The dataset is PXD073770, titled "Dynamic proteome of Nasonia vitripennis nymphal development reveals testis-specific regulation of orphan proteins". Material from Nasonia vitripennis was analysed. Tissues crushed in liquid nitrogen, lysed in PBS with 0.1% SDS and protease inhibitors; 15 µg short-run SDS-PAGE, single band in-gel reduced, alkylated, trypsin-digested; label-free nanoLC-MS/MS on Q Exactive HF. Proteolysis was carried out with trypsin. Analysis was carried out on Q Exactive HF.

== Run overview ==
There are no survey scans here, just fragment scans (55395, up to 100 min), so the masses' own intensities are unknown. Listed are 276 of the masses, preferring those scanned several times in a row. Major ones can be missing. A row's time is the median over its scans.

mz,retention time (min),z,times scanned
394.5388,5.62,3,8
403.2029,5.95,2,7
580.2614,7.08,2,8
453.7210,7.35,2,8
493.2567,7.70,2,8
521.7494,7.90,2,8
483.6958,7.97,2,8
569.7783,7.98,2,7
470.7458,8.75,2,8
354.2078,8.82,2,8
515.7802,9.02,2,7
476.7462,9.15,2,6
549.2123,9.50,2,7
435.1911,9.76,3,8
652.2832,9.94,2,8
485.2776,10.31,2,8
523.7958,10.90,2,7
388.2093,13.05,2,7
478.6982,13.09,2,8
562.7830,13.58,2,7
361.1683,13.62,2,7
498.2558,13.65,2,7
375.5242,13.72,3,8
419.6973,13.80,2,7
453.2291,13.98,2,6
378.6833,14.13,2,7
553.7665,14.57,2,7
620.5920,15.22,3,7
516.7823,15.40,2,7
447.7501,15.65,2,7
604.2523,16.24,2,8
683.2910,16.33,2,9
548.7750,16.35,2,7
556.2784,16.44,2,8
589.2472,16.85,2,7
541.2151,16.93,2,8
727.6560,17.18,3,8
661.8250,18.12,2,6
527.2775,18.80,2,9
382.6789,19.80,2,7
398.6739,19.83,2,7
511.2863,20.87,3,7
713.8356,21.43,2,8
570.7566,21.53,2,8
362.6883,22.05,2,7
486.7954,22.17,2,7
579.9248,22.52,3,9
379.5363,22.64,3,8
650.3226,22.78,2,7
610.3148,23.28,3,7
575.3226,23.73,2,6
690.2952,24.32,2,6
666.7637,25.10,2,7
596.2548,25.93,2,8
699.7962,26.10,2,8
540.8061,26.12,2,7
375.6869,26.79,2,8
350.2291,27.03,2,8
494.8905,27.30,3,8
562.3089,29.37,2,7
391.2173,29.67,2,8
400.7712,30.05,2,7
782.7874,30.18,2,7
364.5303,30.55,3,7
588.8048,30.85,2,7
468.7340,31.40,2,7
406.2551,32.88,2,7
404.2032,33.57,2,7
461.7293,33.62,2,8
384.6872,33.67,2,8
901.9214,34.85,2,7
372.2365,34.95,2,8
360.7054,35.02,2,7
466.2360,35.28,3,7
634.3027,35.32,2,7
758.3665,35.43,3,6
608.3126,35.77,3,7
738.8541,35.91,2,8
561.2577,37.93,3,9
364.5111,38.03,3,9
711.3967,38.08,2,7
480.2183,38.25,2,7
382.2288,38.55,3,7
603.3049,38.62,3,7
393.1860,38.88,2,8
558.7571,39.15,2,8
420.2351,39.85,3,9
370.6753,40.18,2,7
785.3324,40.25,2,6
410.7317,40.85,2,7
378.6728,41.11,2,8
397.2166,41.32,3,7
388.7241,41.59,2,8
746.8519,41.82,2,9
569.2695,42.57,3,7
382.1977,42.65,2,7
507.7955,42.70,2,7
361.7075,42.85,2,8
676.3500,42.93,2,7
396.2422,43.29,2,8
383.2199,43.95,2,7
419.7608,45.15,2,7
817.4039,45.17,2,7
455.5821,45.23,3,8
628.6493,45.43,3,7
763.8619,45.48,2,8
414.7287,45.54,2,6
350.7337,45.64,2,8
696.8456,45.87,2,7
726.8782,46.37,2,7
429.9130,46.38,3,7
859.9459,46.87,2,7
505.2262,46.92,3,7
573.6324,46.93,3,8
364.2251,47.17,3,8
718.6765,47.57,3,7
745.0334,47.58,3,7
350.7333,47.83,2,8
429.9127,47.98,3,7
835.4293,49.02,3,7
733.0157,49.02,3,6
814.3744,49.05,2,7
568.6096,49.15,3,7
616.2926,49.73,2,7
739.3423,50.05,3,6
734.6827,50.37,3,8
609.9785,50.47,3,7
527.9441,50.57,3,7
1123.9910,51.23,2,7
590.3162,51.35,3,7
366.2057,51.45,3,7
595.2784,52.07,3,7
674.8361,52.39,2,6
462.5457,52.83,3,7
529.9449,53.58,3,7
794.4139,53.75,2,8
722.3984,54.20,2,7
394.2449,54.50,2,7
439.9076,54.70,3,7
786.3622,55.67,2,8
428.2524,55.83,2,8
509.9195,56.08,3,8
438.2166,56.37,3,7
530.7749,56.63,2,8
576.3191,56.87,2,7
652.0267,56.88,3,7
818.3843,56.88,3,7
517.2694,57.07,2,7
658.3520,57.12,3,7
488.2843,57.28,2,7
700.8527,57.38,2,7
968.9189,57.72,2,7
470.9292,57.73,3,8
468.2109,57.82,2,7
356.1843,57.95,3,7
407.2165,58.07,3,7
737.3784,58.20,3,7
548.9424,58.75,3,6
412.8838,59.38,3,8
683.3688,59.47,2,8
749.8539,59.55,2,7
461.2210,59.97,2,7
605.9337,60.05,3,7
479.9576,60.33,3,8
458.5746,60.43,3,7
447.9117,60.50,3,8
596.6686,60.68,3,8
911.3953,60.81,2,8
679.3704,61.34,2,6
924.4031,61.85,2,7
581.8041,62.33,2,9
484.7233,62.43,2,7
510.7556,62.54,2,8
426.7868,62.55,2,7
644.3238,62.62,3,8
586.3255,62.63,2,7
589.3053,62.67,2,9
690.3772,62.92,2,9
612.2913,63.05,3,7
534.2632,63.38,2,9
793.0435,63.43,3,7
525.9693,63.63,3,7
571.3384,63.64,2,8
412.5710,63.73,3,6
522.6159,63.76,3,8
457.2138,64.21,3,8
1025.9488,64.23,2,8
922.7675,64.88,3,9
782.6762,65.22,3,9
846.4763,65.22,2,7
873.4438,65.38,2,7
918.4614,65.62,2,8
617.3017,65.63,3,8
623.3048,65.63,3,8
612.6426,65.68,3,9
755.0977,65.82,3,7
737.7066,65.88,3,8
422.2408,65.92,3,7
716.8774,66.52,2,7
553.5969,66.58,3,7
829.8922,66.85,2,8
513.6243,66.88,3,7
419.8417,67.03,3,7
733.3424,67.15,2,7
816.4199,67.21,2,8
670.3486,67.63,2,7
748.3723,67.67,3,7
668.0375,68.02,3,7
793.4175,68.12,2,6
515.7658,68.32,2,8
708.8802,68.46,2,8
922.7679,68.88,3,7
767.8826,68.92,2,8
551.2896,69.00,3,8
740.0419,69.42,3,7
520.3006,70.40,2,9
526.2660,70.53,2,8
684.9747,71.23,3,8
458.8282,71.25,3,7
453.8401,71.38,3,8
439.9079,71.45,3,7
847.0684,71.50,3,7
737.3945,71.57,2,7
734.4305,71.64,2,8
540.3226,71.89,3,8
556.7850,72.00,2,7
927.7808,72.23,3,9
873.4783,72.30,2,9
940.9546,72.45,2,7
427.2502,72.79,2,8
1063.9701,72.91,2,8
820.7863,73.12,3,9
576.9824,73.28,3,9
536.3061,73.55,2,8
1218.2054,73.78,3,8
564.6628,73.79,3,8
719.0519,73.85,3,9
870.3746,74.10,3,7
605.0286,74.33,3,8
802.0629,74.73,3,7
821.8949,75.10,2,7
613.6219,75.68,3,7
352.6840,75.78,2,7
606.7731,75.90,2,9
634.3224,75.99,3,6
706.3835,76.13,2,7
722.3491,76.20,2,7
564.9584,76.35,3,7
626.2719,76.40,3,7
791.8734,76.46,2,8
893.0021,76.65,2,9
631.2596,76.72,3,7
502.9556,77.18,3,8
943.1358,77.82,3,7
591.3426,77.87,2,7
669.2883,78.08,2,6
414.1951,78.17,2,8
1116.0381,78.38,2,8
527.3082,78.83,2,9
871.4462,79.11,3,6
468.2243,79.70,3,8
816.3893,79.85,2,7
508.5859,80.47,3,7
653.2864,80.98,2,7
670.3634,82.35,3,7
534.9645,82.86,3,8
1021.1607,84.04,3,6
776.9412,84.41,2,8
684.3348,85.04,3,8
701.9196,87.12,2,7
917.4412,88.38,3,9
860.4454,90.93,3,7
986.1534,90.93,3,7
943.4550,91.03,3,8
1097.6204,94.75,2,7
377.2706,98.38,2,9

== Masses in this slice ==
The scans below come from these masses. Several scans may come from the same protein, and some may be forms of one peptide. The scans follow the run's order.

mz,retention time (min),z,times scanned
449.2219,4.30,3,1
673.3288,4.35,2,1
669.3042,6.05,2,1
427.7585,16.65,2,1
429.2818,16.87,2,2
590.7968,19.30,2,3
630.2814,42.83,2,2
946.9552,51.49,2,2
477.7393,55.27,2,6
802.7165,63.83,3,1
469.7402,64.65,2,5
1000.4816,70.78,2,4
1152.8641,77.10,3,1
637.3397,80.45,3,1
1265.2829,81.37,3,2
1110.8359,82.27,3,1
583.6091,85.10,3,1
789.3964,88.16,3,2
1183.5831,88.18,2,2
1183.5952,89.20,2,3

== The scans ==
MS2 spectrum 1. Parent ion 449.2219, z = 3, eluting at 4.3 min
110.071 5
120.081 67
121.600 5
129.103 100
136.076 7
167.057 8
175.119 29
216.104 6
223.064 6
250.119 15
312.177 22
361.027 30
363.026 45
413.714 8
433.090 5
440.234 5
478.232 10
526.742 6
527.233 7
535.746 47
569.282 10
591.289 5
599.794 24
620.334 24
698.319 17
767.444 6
Peak annotations: 110.071 [H immonium], 120.081 [F immonium], 175.119 [y1], 312.177 [y2], 413.714 [y6 2+], 478.232 [y7 2+], 526.742 [y8-H2O 2+], 527.233 [y8-NH3 2+], 535.746 [y8 2+], 569.282 [y4], 599.794 [y9 2+], 698.319 [y5]
Call: FKDEKEQEHR
ID confidence: 0.99
Other possibilities: none
From: GH18 domain-containing protein (100115837, A0A7M7G1W5)

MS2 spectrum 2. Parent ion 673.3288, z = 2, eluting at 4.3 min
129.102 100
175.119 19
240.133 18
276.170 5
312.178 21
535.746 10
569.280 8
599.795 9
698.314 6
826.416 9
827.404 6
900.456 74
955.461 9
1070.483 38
Same neutral mass as scan 1, at another charge and at about the same time. The peaks in common include that scan's y1, y2, y4, y5, y8 2+ and y9 2+.
Peak annotations: 175.119 [y1], 276.170 [b2], 312.178 [y2], 535.746 [y8 2+], 569.280 [y4], 599.795 [y9 2+], 698.314 [y5], 826.416 [y6], 955.461 [y7], 1070.483 [y8]
Call: FKDEKEQEHR
ID confidence: 0.99
Other possibilities: none
From: GH18 domain-containing protein (100115837, A0A7M7G1W5)

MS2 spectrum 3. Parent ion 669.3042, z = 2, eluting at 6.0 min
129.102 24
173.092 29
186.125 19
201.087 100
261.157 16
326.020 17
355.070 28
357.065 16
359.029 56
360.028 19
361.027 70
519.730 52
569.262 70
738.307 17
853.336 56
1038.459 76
Peak annotations: 129.102 [y1-H2O], 173.092 [a2], 186.125 [y2-H2O], 201.087 [b2], 261.157 [y3], 519.730 [y10 2+], 569.262 [y11 2+], 738.307 [y7], 853.336 [y8], 1038.459 [y10]
Call: AEVGKDSC(cam)ETGGK
ID confidence: 0.90
Other possibilities: none
From: Putative odorant binding protein 18 (OBP18, G8B1M3)

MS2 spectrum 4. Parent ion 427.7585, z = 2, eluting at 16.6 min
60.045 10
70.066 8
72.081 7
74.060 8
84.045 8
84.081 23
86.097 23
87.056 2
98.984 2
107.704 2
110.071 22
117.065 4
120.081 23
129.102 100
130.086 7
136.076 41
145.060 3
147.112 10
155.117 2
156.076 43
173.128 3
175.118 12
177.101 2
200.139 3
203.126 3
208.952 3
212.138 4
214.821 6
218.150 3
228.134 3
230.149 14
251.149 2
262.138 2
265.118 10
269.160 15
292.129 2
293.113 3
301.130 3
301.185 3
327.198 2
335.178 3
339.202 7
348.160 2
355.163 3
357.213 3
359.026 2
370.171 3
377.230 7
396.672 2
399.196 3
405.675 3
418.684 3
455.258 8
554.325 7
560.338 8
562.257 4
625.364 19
Peak annotations: 60.045 [S immonium], 72.081 [V immonium], 74.060 [a1], 84.081 [K-NH3 immonium], 86.097 [L/I immonium], 110.071 [H immonium], 156.076 [y1], 212.138 [b2-H2O], 228.134 [y4 2+], 230.149 [b2], 251.149 [y2-H2O], 269.160 [y2], 301.185 [b3], 357.213 [int. AVSV], 377.230 [y7 2+], 455.258 [y4], 554.325 [y5], 625.364 [y6]
Call: TKAVSVLH
ID confidence: 0.99
Other possibilities: none
From: Putative odorant binding protein 18 (OBP18, G8B1M3)

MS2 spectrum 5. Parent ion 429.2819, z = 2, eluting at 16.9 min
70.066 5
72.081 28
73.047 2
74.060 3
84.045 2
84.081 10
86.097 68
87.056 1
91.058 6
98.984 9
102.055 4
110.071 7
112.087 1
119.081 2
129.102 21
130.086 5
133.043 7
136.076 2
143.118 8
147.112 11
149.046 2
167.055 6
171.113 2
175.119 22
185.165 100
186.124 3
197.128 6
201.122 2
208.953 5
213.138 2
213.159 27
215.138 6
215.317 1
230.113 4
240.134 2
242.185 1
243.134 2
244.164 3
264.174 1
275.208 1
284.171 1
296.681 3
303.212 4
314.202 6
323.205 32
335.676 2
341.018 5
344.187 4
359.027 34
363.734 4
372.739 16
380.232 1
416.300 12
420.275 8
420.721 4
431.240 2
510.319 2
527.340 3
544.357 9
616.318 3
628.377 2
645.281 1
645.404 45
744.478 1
Peak annotations: 72.081 [V immonium], 74.060 [T immonium], 84.045 [Q-NH3 immonium], 84.081 [K-NH3 immonium], 86.097 [L/I immonium], 112.087 [R-NH3 immonium], 175.119 [y1], 185.165 [a2], 201.122 [int. VT], 213.159 [b2], 230.113 [int. TQ], 242.185 [int. LK], 303.212 [y2], 323.205 [y5 2+], 363.734 [y6-H2O 2+], 372.739 [y6 2+], 416.300 [y3], 420.275 [parent-H2O 2+], 544.357 [y4], 628.377 [y5-NH3], 645.404 [y5], 744.478 [y6]
Call: LVTQLKR
ID confidence: 0.99
Other possibilities: none
From: GH18 domain-containing protein (100115837, A0A7M7G1W5)

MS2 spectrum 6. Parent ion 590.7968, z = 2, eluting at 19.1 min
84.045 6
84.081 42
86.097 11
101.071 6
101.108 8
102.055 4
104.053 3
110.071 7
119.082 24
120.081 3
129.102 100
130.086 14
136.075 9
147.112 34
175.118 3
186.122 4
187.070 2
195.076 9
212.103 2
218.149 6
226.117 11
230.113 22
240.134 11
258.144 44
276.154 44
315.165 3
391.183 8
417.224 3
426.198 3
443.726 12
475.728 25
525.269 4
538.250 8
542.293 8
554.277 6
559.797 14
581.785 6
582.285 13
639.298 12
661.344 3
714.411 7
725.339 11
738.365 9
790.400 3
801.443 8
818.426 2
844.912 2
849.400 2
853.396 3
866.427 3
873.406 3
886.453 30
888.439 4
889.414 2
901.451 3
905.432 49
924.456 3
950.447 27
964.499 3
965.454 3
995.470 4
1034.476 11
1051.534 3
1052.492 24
Peak annotations: 84.045 [E-H2O immonium], 84.081 [K-NH3 immonium], 101.071 [Q immonium], 101.108 [a1], 102.055 [E immonium], 120.081 [F immonium], 129.102 [y1-H2O], 130.086 [y1-NH3], 147.112 [y1], 186.122 [b2], 187.070 [int. GE], 258.144 [y2-H2O], 276.154 [y2], 315.165 [b3], 391.183 [y3], 426.198 [b4-NH3], 525.269 [b5-NH3], 538.250 [y4], 542.293 [b5], 581.785 [parent-H2O 2+], 582.285 [parent-NH3 2+], 639.298 [y5], 738.365 [y6], 790.400 [b7], 849.400 [y7-NH3], 866.427 [y7], 905.432 [b8], 995.470 [y8], 1034.476 [b9], 1052.492 [y9]
Call: KGEQVTFDEK
ID confidence: 0.99
Other possibilities: none
From: Putative odorant binding protein 18 (OBP18, G8B1M3)

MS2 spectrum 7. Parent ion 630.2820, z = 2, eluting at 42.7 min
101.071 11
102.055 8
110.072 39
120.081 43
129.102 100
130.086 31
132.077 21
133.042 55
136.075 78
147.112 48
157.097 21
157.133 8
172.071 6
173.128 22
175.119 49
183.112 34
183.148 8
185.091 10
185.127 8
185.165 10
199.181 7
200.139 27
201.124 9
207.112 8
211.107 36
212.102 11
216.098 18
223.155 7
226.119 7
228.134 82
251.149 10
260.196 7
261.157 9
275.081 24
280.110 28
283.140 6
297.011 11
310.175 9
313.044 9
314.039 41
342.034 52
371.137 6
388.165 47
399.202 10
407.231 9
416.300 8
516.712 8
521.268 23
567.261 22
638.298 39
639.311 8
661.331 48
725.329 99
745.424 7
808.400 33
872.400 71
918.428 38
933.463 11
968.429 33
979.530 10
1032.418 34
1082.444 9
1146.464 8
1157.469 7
Peak annotations: 120.081 [F immonium], 129.102 [y1-H2O], 130.086 [y1-NH3], 133.042 [C(cam) immonium], 147.112 [y1], 200.139 [a2], 211.107 [b2-NH3], 228.134 [b2], 260.196 [y2], 371.137 [b3-NH3], 388.165 [b3], 407.231 [y3], 516.712 [y8 2+], 567.261 [y4], 638.298 [y5], 661.331 [y6-CH4SO], 725.329 [y6], 808.400 [y7-CH4SO], 872.400 [y7], 968.429 [y8-CH4SO], 1032.418 [y8], 1146.464 [y9]
Call: LNC(cam)FSAC(cam)M(ox)LK
ID confidence: 0.99
Other possibilities: none
From: Putative odorant binding protein 18 (OBP18, G8B1M3)

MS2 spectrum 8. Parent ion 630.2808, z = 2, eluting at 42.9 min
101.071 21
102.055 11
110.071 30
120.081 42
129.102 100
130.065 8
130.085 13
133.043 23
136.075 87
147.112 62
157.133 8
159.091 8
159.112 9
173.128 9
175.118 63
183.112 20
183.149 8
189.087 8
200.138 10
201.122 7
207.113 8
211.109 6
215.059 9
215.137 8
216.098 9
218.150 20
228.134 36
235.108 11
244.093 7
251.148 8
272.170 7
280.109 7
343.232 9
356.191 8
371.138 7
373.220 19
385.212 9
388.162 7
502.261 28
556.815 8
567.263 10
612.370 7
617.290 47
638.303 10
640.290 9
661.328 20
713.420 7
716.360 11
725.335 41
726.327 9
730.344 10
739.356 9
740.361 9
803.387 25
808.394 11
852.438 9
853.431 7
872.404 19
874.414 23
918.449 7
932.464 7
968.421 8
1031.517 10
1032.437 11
The same precursor as scan 7 and at about the same time. Recurring here: that scan's b2, b3, y1, y4, y5, y6, y7 and y8.
Peak annotations: 120.081 [F immonium], 129.102 [y1-H2O], 130.085 [y1-NH3], 133.043 [C(cam) immonium], 147.112 [y1], 200.138 [a2], 211.109 [b2-NH3], 228.134 [b2], 343.232 [y3-CH4SO], 371.138 [b3-NH3], 388.162 [b3], 567.263 [y4], 638.303 [y5], 725.335 [y6], 872.404 [y7], 1032.437 [y8]
Call: LNC(cam)FSAC(cam)M(ox)LK
ID confidence: 0.99
Other possibilities: none
From: Putative odorant binding protein 18 (OBP18, G8B1M3)

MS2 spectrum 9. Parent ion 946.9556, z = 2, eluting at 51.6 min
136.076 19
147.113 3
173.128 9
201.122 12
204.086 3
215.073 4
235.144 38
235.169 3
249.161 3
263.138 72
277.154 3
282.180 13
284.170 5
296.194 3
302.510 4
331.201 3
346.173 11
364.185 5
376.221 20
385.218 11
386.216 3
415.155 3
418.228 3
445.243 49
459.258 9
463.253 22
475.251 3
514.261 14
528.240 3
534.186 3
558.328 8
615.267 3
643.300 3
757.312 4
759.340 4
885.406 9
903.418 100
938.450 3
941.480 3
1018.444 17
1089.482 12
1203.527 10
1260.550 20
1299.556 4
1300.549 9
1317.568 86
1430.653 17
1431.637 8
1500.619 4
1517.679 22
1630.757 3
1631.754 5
Peak annotations: 136.076 [Y immonium], 147.113 [y1], 173.128 [int. LS-CO], 201.122 [int. LS], 235.144 [a2], 249.161 [int. YL-CO], 263.138 [b2], 277.154 [int. YL], 284.170 [y2], 346.173 [int. YLS-H2O], 364.185 [int. YLS], 376.221 [b3], 385.218 [y3], 445.243 [b4-H2O], 463.253 [b4], 514.261 [y4], 558.328 [b5-H2O], 643.300 [y5], 757.312 [int. PYEETH], 759.340 [y14 2+], 885.406 [y7-H2O], 903.418 [y7], 1018.444 [y8], 1089.482 [y9], 1203.527 [y10], 1260.550 [y11], 1299.556 [y12-H2O], 1300.549 [y12-NH3], 1317.568 [y12], 1430.653 [y13], 1517.679 [y14], 1630.757 [y15], 1631.754 [y15 iso1]
Call: VYLSIGGNADPYEETHK
ID confidence: 0.99
Other possibilities: none
From: GH18 domain-containing protein (100115837, A0A7M7G1W5)

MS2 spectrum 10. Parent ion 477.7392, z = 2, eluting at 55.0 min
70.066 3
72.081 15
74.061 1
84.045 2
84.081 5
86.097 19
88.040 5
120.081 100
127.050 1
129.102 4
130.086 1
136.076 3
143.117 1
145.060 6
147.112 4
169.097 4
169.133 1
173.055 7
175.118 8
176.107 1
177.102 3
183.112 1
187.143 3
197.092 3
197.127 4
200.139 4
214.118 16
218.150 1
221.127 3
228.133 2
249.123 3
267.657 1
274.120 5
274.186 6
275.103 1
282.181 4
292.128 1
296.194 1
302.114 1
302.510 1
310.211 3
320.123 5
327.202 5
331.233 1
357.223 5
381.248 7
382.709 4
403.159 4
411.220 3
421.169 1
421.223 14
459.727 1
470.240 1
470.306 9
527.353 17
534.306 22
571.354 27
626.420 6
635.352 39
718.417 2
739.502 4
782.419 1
Peak annotations: 72.081 [V immonium], 74.061 [T immonium], 86.097 [L/I immonium], 88.040 [a1], 120.081 [F immonium], 145.060 [a2], 173.055 [b2], 175.118 [y1], 221.127 [int. FT-CO], 249.123 [int. FT], 267.657 [y4 2+], 274.186 [y2], 292.128 [a3], 302.114 [b3-H2O], 320.123 [b3], 357.223 [y3-CH4SO], 382.709 [y6-H2O 2+], 403.159 [b4-H2O], 411.220 [y7-H2O 2+], 421.169 [b4], 421.223 [y3], 470.306 [y4-CH4SO], 534.306 [y4], 571.354 [y5-CH4SO], 635.352 [y5], 782.419 [y6]
Call: DGFTIM(ox)VR
ID confidence: 0.99
Other possibilities: none
From: GH18 domain-containing protein (100115837, A0A7M7G1W5)

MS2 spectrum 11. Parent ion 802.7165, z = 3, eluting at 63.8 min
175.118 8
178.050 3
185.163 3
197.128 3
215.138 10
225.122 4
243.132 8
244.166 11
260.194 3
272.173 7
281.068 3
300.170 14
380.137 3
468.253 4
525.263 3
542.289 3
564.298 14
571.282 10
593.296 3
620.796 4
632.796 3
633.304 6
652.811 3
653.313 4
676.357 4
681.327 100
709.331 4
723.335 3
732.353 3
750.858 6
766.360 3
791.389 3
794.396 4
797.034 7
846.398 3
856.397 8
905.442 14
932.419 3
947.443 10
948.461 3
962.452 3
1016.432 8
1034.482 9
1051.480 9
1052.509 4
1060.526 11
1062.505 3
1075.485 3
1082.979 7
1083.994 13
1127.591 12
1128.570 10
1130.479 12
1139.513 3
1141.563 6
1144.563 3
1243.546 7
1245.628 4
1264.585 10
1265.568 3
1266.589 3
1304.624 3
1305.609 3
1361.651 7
Peak annotations: 260.194 [y2], 525.263 [b5-NH3], 542.289 [b5], 709.331 [y6], 750.858 [y12 2+], 766.360 [b13-H2O 2+], 856.397 [y7], 905.442 [b8], 932.419 [y15 2+], 1016.432 [y8], 1034.482 [b9], 1130.479 [y9], 1144.563 [b10-H2O], 1243.546 [y10]
Call: KGEQVTFDEKLNC(cam)FSAC(cam)MLK as its M+1 isotope
ID confidence: 0.90
Other possibilities: none
From: Putative odorant binding protein 18 (OBP18, G8B1M3)

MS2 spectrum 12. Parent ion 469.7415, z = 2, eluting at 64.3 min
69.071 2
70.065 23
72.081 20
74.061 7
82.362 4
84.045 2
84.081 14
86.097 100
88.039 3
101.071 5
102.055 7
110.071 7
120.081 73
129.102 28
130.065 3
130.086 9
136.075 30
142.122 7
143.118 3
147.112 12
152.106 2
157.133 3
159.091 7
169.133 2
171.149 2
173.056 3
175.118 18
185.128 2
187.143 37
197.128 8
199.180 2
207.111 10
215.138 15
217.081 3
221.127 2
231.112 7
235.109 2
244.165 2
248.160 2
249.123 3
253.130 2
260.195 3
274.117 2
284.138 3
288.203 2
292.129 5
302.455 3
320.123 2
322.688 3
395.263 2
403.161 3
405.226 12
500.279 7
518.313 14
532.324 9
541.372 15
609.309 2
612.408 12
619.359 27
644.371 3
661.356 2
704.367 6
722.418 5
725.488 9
Compared with scan 10, the neutral mass is about 16.00 Da lighter. Recurring here: that scan's b2, b3 and y1. Moved by the same mass: that scan's y3 to 405.226, y4 to 518.313, y5 to 619.359.
Peak annotations: 72.081 [V immonium], 74.061 [T immonium], 86.097 [L/I immonium], 88.039 [a1], 120.081 [F immonium], 173.056 [b2], 175.118 [y1], 187.143 [int. TI-CO], 197.128 [int. TI-H2O], 215.138 [int. TI], 221.127 [int. FT-CO], 231.112 [int. FT-H2O], 249.123 [int. FT], 292.129 [a3], 320.123 [b3], 403.161 [b4-H2O], 405.226 [y3], 518.313 [y4], 619.359 [y5]
Call: DGFTIMVR
ID confidence: 0.99
Other possibilities: none
From: GH18 domain-containing protein (100115837, A0A7M7G1W5)

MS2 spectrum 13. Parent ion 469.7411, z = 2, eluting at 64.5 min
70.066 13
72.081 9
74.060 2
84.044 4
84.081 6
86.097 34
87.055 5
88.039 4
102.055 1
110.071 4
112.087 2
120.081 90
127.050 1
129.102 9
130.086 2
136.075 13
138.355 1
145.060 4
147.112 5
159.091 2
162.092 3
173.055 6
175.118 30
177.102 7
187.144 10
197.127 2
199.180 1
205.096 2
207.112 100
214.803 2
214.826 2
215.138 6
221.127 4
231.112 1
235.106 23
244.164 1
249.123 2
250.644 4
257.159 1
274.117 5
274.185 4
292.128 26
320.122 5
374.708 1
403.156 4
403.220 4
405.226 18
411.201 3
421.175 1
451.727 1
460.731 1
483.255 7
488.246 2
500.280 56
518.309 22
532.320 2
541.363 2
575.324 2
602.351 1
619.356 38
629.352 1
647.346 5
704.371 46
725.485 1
Same precursor as scan 12 and at about the same time. The peaks in common include scan 12's b2, b3, y1, y3, y4 and y5.
Peak annotations: 72.081 [V immonium], 74.060 [T immonium], 86.097 [L/I immonium], 88.039 [a1], 112.087 [R-NH3 immonium], 120.081 [F immonium], 145.060 [a2], 173.055 [b2], 175.118 [y1], 177.102 [int. GF-CO], 187.144 [int. TI-CO], 197.127 [int. TI-H2O], 205.096 [int. GF], 215.138 [int. TI], 221.127 [int. FT-CO], 231.112 [int. FT-H2O], 249.123 [int. FT], 257.159 [y2-NH3], 274.185 [y2], 292.128 [a3], 320.122 [b3], 374.708 [y6-H2O 2+], 403.156 [b4-H2O], 403.220 [y7-H2O 2+], 405.226 [y3], 460.731 [parent-H2O 2+], 518.309 [y4], 619.356 [y5]
Call: DGFTIMVR
ID confidence: 0.95
Other possibilities: none
From: GH18 domain-containing protein (100115837, A0A7M7G1W5)

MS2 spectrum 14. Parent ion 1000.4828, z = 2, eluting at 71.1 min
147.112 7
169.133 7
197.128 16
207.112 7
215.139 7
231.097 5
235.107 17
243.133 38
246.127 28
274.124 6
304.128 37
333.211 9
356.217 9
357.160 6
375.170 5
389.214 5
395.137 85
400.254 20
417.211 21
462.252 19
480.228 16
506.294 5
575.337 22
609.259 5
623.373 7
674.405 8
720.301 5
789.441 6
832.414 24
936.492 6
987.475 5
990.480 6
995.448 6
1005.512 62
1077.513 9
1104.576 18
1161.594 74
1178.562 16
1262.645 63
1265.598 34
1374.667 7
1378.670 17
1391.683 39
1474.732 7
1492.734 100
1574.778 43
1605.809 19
Peak annotations: 147.112 [y1], 197.128 [int. IT-H2O], 207.112 [a2], 215.139 [int. IT], 231.097 [int. TE], 235.107 [b2], 243.133 [int. IE], 246.127 [int. C(cam)I-CO], 274.124 [int. C(cam)I], 333.211 [y3], 357.160 [int. C(cam)IT-H2O], 375.170 [int. C(cam)IT], 395.137 [b3], 462.252 [y4], 575.337 [y5], 674.405 [y6], 720.301 [b6-H2O], 789.441 [y7], 995.448 [b9], 1005.512 [y9], 1104.576 [y10], 1161.594 [y11], 1262.645 [y12], 1374.667 [y13-NH3], 1391.683 [y13], 1474.732 [y14-H2O], 1492.734 [y14], 1605.809 [y15]
Call: YAC(cam)ITETGVSEDVIESVK
ID confidence: 0.99
Other possibilities: none
From: Putative odorant binding protein 18 (OBP18, G8B1M3)

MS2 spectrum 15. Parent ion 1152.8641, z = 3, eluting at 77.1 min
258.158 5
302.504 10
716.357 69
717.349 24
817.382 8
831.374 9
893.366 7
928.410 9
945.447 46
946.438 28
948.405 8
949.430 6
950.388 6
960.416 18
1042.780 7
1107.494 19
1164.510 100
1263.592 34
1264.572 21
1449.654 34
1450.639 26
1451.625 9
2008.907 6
Peak annotations: 716.357 [y7], 817.382 [b7], 831.374 [y8], 928.410 [b8-NH3], 945.447 [b8], 960.416 [y9], 1107.494 [y10], 1164.510 [y11], 1263.592 [y12], 1449.654 [y13]
Call: KYGAYAYQPYNSGTGTDGIWVGFEDPETAGNK
ID confidence: 0.90
Other possibilities: none
From: GH18 domain-containing protein (100115837, A0A7M7G1W5)

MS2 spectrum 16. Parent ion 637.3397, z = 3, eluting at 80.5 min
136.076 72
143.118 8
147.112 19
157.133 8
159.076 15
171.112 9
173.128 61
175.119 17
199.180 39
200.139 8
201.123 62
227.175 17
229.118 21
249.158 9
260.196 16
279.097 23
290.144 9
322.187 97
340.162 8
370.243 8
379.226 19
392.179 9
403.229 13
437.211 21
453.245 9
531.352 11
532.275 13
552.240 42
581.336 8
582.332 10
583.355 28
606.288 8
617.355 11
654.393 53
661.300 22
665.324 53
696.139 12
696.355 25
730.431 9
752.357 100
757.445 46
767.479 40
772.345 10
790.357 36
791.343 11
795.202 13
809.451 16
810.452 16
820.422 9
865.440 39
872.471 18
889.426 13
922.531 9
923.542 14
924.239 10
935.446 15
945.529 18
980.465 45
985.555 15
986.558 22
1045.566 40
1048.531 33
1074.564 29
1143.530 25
Peak annotations: 136.076 [Y immonium], 143.118 [int. GL-CO], 171.112 [int. GL], 173.128 [int. LS-CO], 175.119 [y1], 200.139 [b2], 201.123 [int. LS], 279.097 [int. YD], 322.187 [y2], 370.243 [b4], 392.179 [int. IYD], 437.211 [y3], 552.240 [y4], 583.355 [b7], 654.393 [b8], 665.324 [y5], 752.357 [y6], 767.479 [b9], 865.440 [y7], 980.465 [y8], 1045.566 [b11], 1143.530 [y9]
Call: AKGLGGVAIYDLSLDDFR
ID confidence: 0.99
Other possibilities: none
From: GH18 domain-containing protein (100115837, A0A7M7G1W5)
Probable second peptide in the scan: DIKPQNLLLDPETGILK (3+), giving 147.112 [y1], 229.118 [b2], 260.196 [y2], 531.352 [y5], 757.445 [y7], 809.451 [b7], 872.471 [y8], 922.531 [b8], 985.555 [y9]

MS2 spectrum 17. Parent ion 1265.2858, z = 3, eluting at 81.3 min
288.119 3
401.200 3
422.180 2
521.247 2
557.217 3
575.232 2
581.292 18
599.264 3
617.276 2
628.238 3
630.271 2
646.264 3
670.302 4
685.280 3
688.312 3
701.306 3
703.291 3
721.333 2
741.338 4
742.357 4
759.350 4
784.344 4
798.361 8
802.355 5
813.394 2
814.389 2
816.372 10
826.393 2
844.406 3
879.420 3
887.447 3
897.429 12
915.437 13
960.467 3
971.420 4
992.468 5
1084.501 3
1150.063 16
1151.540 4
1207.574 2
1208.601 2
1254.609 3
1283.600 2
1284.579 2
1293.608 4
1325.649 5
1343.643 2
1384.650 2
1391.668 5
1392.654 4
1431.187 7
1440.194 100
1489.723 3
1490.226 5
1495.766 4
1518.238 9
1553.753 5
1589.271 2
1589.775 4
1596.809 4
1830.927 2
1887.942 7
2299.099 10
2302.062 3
Peak annotations: 288.119 [int. TAD], 401.200 [b4], 422.180 [y3], 521.247 [y4], 581.292 [int. PPVTAD], 599.264 [b6-H2O], 617.276 [b6], 670.302 [b7-H2O], 688.312 [b7], 721.333 [y6], 741.338 [b8-H2O], 759.350 [b8], 798.361 [b9-H2O], 816.372 [b9], 887.447 [a10], 897.429 [b10-H2O], 915.437 [b10], 971.420 [y8], 1084.501 [y9], 1207.574 [y24 2+], 1208.601 [b13], 1254.609 [y11], 1293.608 [y26 2+], 1325.649 [y12], 1391.668 [y28 2+], 1431.187 [y29-H2O 2+], 1440.194 [y29 2+], 1489.723 [y30 2+], 1490.226 [y30 2+ iso1], 1495.766 [y14], 1518.238 [y31 2+], 1553.753 [y32 2+], 1589.271 [y33 2+], 1589.775 [y33 2+ iso1], 1596.809 [y15], 1830.927 [y17], 1887.942 [y18], 2299.099 [b25]
Call: LTADSEAAGVPPVTADGPGAEGPHTGIAGLLSYAEVC(cam)SR
ID confidence: 0.99
Other possibilities: none
From: GH18 domain-containing protein (100115837, A0A7M7G1W5)

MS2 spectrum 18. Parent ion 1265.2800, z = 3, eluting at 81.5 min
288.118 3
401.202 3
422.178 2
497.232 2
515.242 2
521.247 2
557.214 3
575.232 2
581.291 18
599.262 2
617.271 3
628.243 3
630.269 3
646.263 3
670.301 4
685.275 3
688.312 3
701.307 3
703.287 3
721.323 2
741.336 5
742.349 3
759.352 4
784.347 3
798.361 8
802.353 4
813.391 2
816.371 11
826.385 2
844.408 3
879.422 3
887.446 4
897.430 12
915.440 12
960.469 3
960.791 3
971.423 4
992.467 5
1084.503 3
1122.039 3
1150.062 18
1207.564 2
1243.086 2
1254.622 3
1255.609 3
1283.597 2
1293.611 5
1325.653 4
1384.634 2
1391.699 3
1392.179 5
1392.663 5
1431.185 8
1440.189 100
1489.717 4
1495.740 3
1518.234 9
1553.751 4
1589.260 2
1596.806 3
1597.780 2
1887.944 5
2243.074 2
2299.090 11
The same precursor as scan 17 and at about the same time. The peaks in common include scan 17's y24 2+, y26 2+, y28 2+, y29 2+, y30 2+, y31 2+, y32 2+ and y33 2+.
Peak annotations: 288.118 [int. TAD], 401.202 [b4], 422.178 [y3], 521.247 [y4], 581.291 [int. PPVTAD], 599.262 [b6-H2O], 617.271 [b6], 670.301 [b7-H2O], 688.312 [b7], 721.323 [y6], 741.336 [b8-H2O], 759.352 [b8], 798.361 [b9-H2O], 816.371 [b9], 887.446 [a10], 897.430 [b10-H2O], 915.440 [b10], 971.423 [y8], 1084.503 [y9], 1150.062 [b25 2+], 1207.564 [y24 2+], 1243.086 [y25 2+], 1254.622 [y11], 1293.611 [y26 2+], 1325.653 [y12], 1391.699 [y28 2+], 1431.185 [y29-H2O 2+], 1440.189 [y29 2+], 1489.717 [y30 2+], 1495.740 [b16], 1518.234 [y31 2+], 1553.751 [y32 2+], 1589.260 [y33 2+], 1596.806 [y15], 1887.944 [y18], 2299.090 [b25]
Call: LTADSEAAGVPPVTADGPGAEGPHTGIAGLLSYAEVC(cam)SR
ID confidence: 0.99
Other possibilities: none
From: GH18 domain-containing protein (100115837, A0A7M7G1W5)

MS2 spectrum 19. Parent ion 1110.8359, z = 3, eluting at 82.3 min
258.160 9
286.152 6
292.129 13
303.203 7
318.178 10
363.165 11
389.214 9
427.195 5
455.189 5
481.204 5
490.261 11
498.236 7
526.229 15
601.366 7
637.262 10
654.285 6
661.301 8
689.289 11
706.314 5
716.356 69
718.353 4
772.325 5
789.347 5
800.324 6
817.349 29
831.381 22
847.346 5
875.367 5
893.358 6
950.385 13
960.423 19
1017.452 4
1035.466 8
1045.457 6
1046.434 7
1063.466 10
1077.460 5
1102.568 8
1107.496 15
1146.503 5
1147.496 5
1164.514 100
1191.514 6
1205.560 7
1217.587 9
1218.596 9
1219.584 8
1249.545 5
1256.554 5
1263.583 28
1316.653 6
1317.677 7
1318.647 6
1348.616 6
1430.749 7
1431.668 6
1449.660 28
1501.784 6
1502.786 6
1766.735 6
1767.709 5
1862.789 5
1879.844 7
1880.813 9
Peak annotations: 258.160 [int. WV-CO], 286.152 [int. WV], 292.129 [b3], 318.178 [y3], 363.165 [int. AYQ], 389.214 [y4], 427.195 [a4], 455.189 [b4], 490.261 [y5], 498.236 [a5], 526.229 [b5], 661.301 [a6], 689.289 [b6], 716.356 [y7], 800.324 [b7-NH3], 817.349 [b7], 831.381 [y8], 960.423 [y9], 1017.452 [y20-NH3 2+], 1077.460 [b9], 1107.496 [y10], 1146.503 [y11-H2O], 1147.496 [y11-NH3], 1164.514 [y11], 1191.514 [b10], 1256.554 [y24 2+], 1263.583 [y12], 1431.668 [y13-H2O], 1449.660 [y13], 1766.735 [b17], 1862.789 [b18-NH3]
Call: YGAYAYQPYNSGTGTDGIWVGFEDPETAGNK as its M+2 isotope
ID confidence: 0.99
Other possibilities: none
From: GH18 domain-containing protein (100115837, A0A7M7G1W5)

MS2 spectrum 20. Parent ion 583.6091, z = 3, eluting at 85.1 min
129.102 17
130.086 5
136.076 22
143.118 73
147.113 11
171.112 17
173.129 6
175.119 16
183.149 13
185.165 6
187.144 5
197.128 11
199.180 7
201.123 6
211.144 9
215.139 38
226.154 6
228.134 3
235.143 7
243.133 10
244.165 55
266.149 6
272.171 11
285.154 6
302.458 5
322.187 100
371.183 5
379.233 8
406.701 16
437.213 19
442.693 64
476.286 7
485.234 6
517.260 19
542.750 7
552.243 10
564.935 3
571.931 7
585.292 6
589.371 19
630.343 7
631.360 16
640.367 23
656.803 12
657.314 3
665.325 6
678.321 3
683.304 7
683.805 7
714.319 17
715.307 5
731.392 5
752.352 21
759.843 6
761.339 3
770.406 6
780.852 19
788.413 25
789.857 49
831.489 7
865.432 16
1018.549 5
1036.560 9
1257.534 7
Compared with scan 16, this peptide measures about 161.19 Da lighter. Recurring here: scan 16's y1, y2, y3, y4, y5, y6 and y7.
Peak annotations: 136.076 [Y immonium], 143.118 [a2], 171.112 [b2], 173.129 [int. LS-CO], 175.119 [y1], 201.123 [int. LS], 228.134 [b3], 285.154 [b4], 322.187 [y2], 437.213 [y3], 552.243 [y4], 665.325 [y5], 683.304 [y11 2+], 683.805 [y11 2+ iso1], 752.352 [y6], 761.339 [y13 2+], 780.852 [y14-H2O 2+], 789.857 [y14 2+], 865.432 [y7]
Call: GLGGVAIYDLSLDDFR, carrying a calcium ion in place of two protons (+37.947 Da) at an undetermined site
ID confidence: 0.90
Other possibilities: none
From: GH18 domain-containing protein (100115837, A0A7M7G1W5)

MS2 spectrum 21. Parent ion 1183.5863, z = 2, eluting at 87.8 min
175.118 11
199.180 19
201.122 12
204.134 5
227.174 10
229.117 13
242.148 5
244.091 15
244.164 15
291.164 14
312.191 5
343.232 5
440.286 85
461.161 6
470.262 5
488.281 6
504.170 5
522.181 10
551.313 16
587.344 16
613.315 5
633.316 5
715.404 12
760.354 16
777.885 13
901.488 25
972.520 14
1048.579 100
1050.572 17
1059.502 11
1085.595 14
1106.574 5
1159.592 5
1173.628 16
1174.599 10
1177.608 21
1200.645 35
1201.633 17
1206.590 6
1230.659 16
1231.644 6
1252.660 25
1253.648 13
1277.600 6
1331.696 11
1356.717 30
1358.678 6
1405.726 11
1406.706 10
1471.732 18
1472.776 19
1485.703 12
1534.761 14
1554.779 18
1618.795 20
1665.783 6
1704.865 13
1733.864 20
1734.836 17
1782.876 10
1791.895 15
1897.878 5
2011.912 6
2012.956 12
Peak annotations: 199.180 [a2], 227.174 [b2], 343.232 [y3], 440.286 [y4], 470.262 [b4], 522.181 [int. QDYD], 587.344 [y5], 633.316 [b5], 715.404 [y6], 901.488 [y7], 972.520 [y8], 1085.595 [y9], 1174.599 [parent-H2O 2+], 1200.645 [y10], 1356.717 [y12], 1471.732 [y13], 1618.795 [y14], 1733.864 [y15], 2011.912 [y17]
Call: LLQDYDFDGVDLAWQFPPVK
ID confidence: 0.99
Other possibilities: none
From: GH18 domain-containing protein (100115837, A0A7M7G1W5)

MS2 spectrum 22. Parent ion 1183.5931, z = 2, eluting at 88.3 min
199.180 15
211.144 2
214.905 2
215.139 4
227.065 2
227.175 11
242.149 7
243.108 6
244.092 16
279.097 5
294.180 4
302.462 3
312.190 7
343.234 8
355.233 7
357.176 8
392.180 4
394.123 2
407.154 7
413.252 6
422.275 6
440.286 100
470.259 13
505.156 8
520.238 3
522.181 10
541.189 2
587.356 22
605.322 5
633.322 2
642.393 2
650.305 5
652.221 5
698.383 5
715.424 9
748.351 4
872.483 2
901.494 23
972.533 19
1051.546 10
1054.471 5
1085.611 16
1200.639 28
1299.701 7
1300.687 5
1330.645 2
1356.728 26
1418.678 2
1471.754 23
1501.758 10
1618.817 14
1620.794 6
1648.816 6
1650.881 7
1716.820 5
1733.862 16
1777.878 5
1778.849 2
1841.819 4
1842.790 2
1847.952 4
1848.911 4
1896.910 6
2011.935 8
The same precursor as scan 21. Shared peaks include that scan's y8, y9, y10, y12, y13, y14, y15 and y17.
Peak annotations: 199.180 [a2], 227.175 [b2], 242.149 [int. LQ], 244.092 [int. QD], 279.097 [int. DY], 294.180 [int. PPV], 343.234 [y3], 355.233 [b3], 357.176 [int. LQD], 394.123 [int. DYD], 407.154 [int. QDY], 422.275 [y4-H2O], 440.286 [y4], 470.259 [b4], 520.238 [int. LQDY], 522.181 [int. QDYD], 541.189 [int. DYDF], 587.356 [y5], 633.322 [b5], 698.383 [y6-NH3], 748.351 [b6], 901.494 [y7], 972.533 [y8], 1085.611 [y9], 1200.639 [y10], 1299.701 [y11], 1356.728 [y12], 1471.754 [y13], 1618.817 [y14], 1716.820 [y15-NH3], 1733.862 [y15], 1896.910 [y16], 2011.935 [y17]
Call: LLQDYDFDGVDLAWQFPPVK
ID confidence: 0.99
Other possibilities: none
From: GH18 domain-containing protein (100115837, A0A7M7G1W5)

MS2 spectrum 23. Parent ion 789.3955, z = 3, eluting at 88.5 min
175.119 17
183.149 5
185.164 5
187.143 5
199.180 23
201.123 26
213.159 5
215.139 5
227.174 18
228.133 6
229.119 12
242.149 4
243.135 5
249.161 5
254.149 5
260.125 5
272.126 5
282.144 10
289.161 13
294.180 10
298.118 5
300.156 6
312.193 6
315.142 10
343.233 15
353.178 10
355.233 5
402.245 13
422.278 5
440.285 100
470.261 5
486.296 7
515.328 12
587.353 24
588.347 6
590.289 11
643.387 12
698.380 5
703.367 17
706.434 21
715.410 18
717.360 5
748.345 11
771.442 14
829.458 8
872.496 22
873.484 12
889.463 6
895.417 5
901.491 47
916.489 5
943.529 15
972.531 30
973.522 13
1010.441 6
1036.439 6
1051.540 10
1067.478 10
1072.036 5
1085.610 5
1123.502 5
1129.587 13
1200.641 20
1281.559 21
Same neutral mass as scan 21, in a different charge state. The peaks in common include that scan's y3, y4, y5, y6, y7, y8, y9 and y10.
Peak annotations: 199.180 [a2], 227.174 [b2], 242.149 [int. LQ], 272.126 [int. DGV], 294.180 [y5 2+], 315.142 [int. WQ], 343.233 [y3], 355.233 [b3], 422.278 [y4-H2O], 440.285 [y4], 470.261 [b4], 587.353 [y5], 698.380 [y6-NH3], 715.410 [y6], 748.345 [b6], 895.417 [b7], 901.491 [y7], 972.531 [y8], 1010.441 [b8], 1085.610 [y9], 1200.641 [y10], 1281.559 [b11]
Call: LLQDYDFDGVDLAWQFPPVK
ID confidence: 0.99
Other possibilities: none
From: GH18 domain-containing protein (100115837, A0A7M7G1W5)
Probable second peptide in the scan: EVAAFAQFGSDLDAATQQLLNR (3+), giving 175.119 [y1], 229.119 [b2], 289.161 [y2], 300.156 [b3], 402.245 [y3], 515.328 [y4], 643.387 [y5], 771.442 [y6], 872.496 [y7], 943.529 [y8], 1123.502 [b11], 1129.587 [y10]

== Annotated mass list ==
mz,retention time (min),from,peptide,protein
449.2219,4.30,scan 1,FKDEKEQEHR,GH18 domain-containing protein (A0A7M7G1W5)
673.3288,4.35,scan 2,FKDEKEQEHR,GH18 domain-containing protein (A0A7M7G1W5)
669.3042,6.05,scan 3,AEVGKDSC(cam)ETGGK,OBP18
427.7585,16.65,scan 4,TKAVSVLH,OBP18
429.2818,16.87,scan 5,LVTQLKR,GH18 domain-containing protein (A0A7M7G1W5)
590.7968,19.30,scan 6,KGEQVTFDEK,OBP18
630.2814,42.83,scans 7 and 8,LNC(cam)FSAC(cam)M(ox)LK,OBP18
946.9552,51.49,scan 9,VYLSIGGNADPYEETHK,GH18 domain-containing protein (A0A7M7G1W5)
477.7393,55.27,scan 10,DGFTIM(ox)VR,GH18 domain-containing protein (A0A7M7G1W5)
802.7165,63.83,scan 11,KGEQVTFDEKLNC(cam)FSAC(cam)MLK as its M+1 isotope,OBP18
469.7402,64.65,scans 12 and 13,DGFTIMVR,GH18 domain-containing protein (A0A7M7G1W5)
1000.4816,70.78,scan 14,YAC(cam)ITETGVSEDVIESVK,OBP18
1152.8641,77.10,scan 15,KYGAYAYQPYNSGTGTDGIWVGFEDPETAGNK,GH18 domain-containing protein (A0A7M7G1W5)
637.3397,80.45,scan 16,AKGLGGVAIYDLSLDDFR,GH18 domain-containing protein (A0A7M7G1W5)
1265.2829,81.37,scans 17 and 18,LTADSEAAGVPPVTADGPGAEGPHTGIAGLLSYAEVC(cam)SR,GH18 domain-containing protein (A0A7M7G1W5)
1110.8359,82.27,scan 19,YGAYAYQPYNSGTGTDGIWVGFEDPETAGNK as its M+2 isotope,GH18 domain-containing protein (A0A7M7G1W5)
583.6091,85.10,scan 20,"GLGGVAIYDLSLDDFR, carrying a calcium ion in place of two protons (+37.947 Da) at an undetermined site",GH18 domain-containing protein (A0A7M7G1W5)
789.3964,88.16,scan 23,LLQDYDFDGVDLAWQFPPVK,GH18 domain-containing protein (A0A7M7G1W5)
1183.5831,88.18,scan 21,LLQDYDFDGVDLAWQFPPVK,GH18 domain-containing protein (A0A7M7G1W5)
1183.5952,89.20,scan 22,LLQDYDFDGVDLAWQFPPVK,GH18 domain-containing protein (A0A7M7G1W5)

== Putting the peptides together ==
- Scans 1, 2, 5, 9, 10, 12, 13, 15, 16, 17, 18, 19, 20, 21, 22 and 23: 10 peptides of GH18 domain-containing protein (100115837, A0A7M7G1W5). These scans cover residues 95-101, 108-124, 145-164, 188-205, 309-347, 365-396 and 402-419 of its 437 residues.
- Scans 3, 4, 6, 7, 8, 11 and 14: 6 peptides of Putative odorant binding protein 18 (OBP18, G8B1M3). These scans cover residues 32-69, 107-119 and 127-134 of its 134 residues.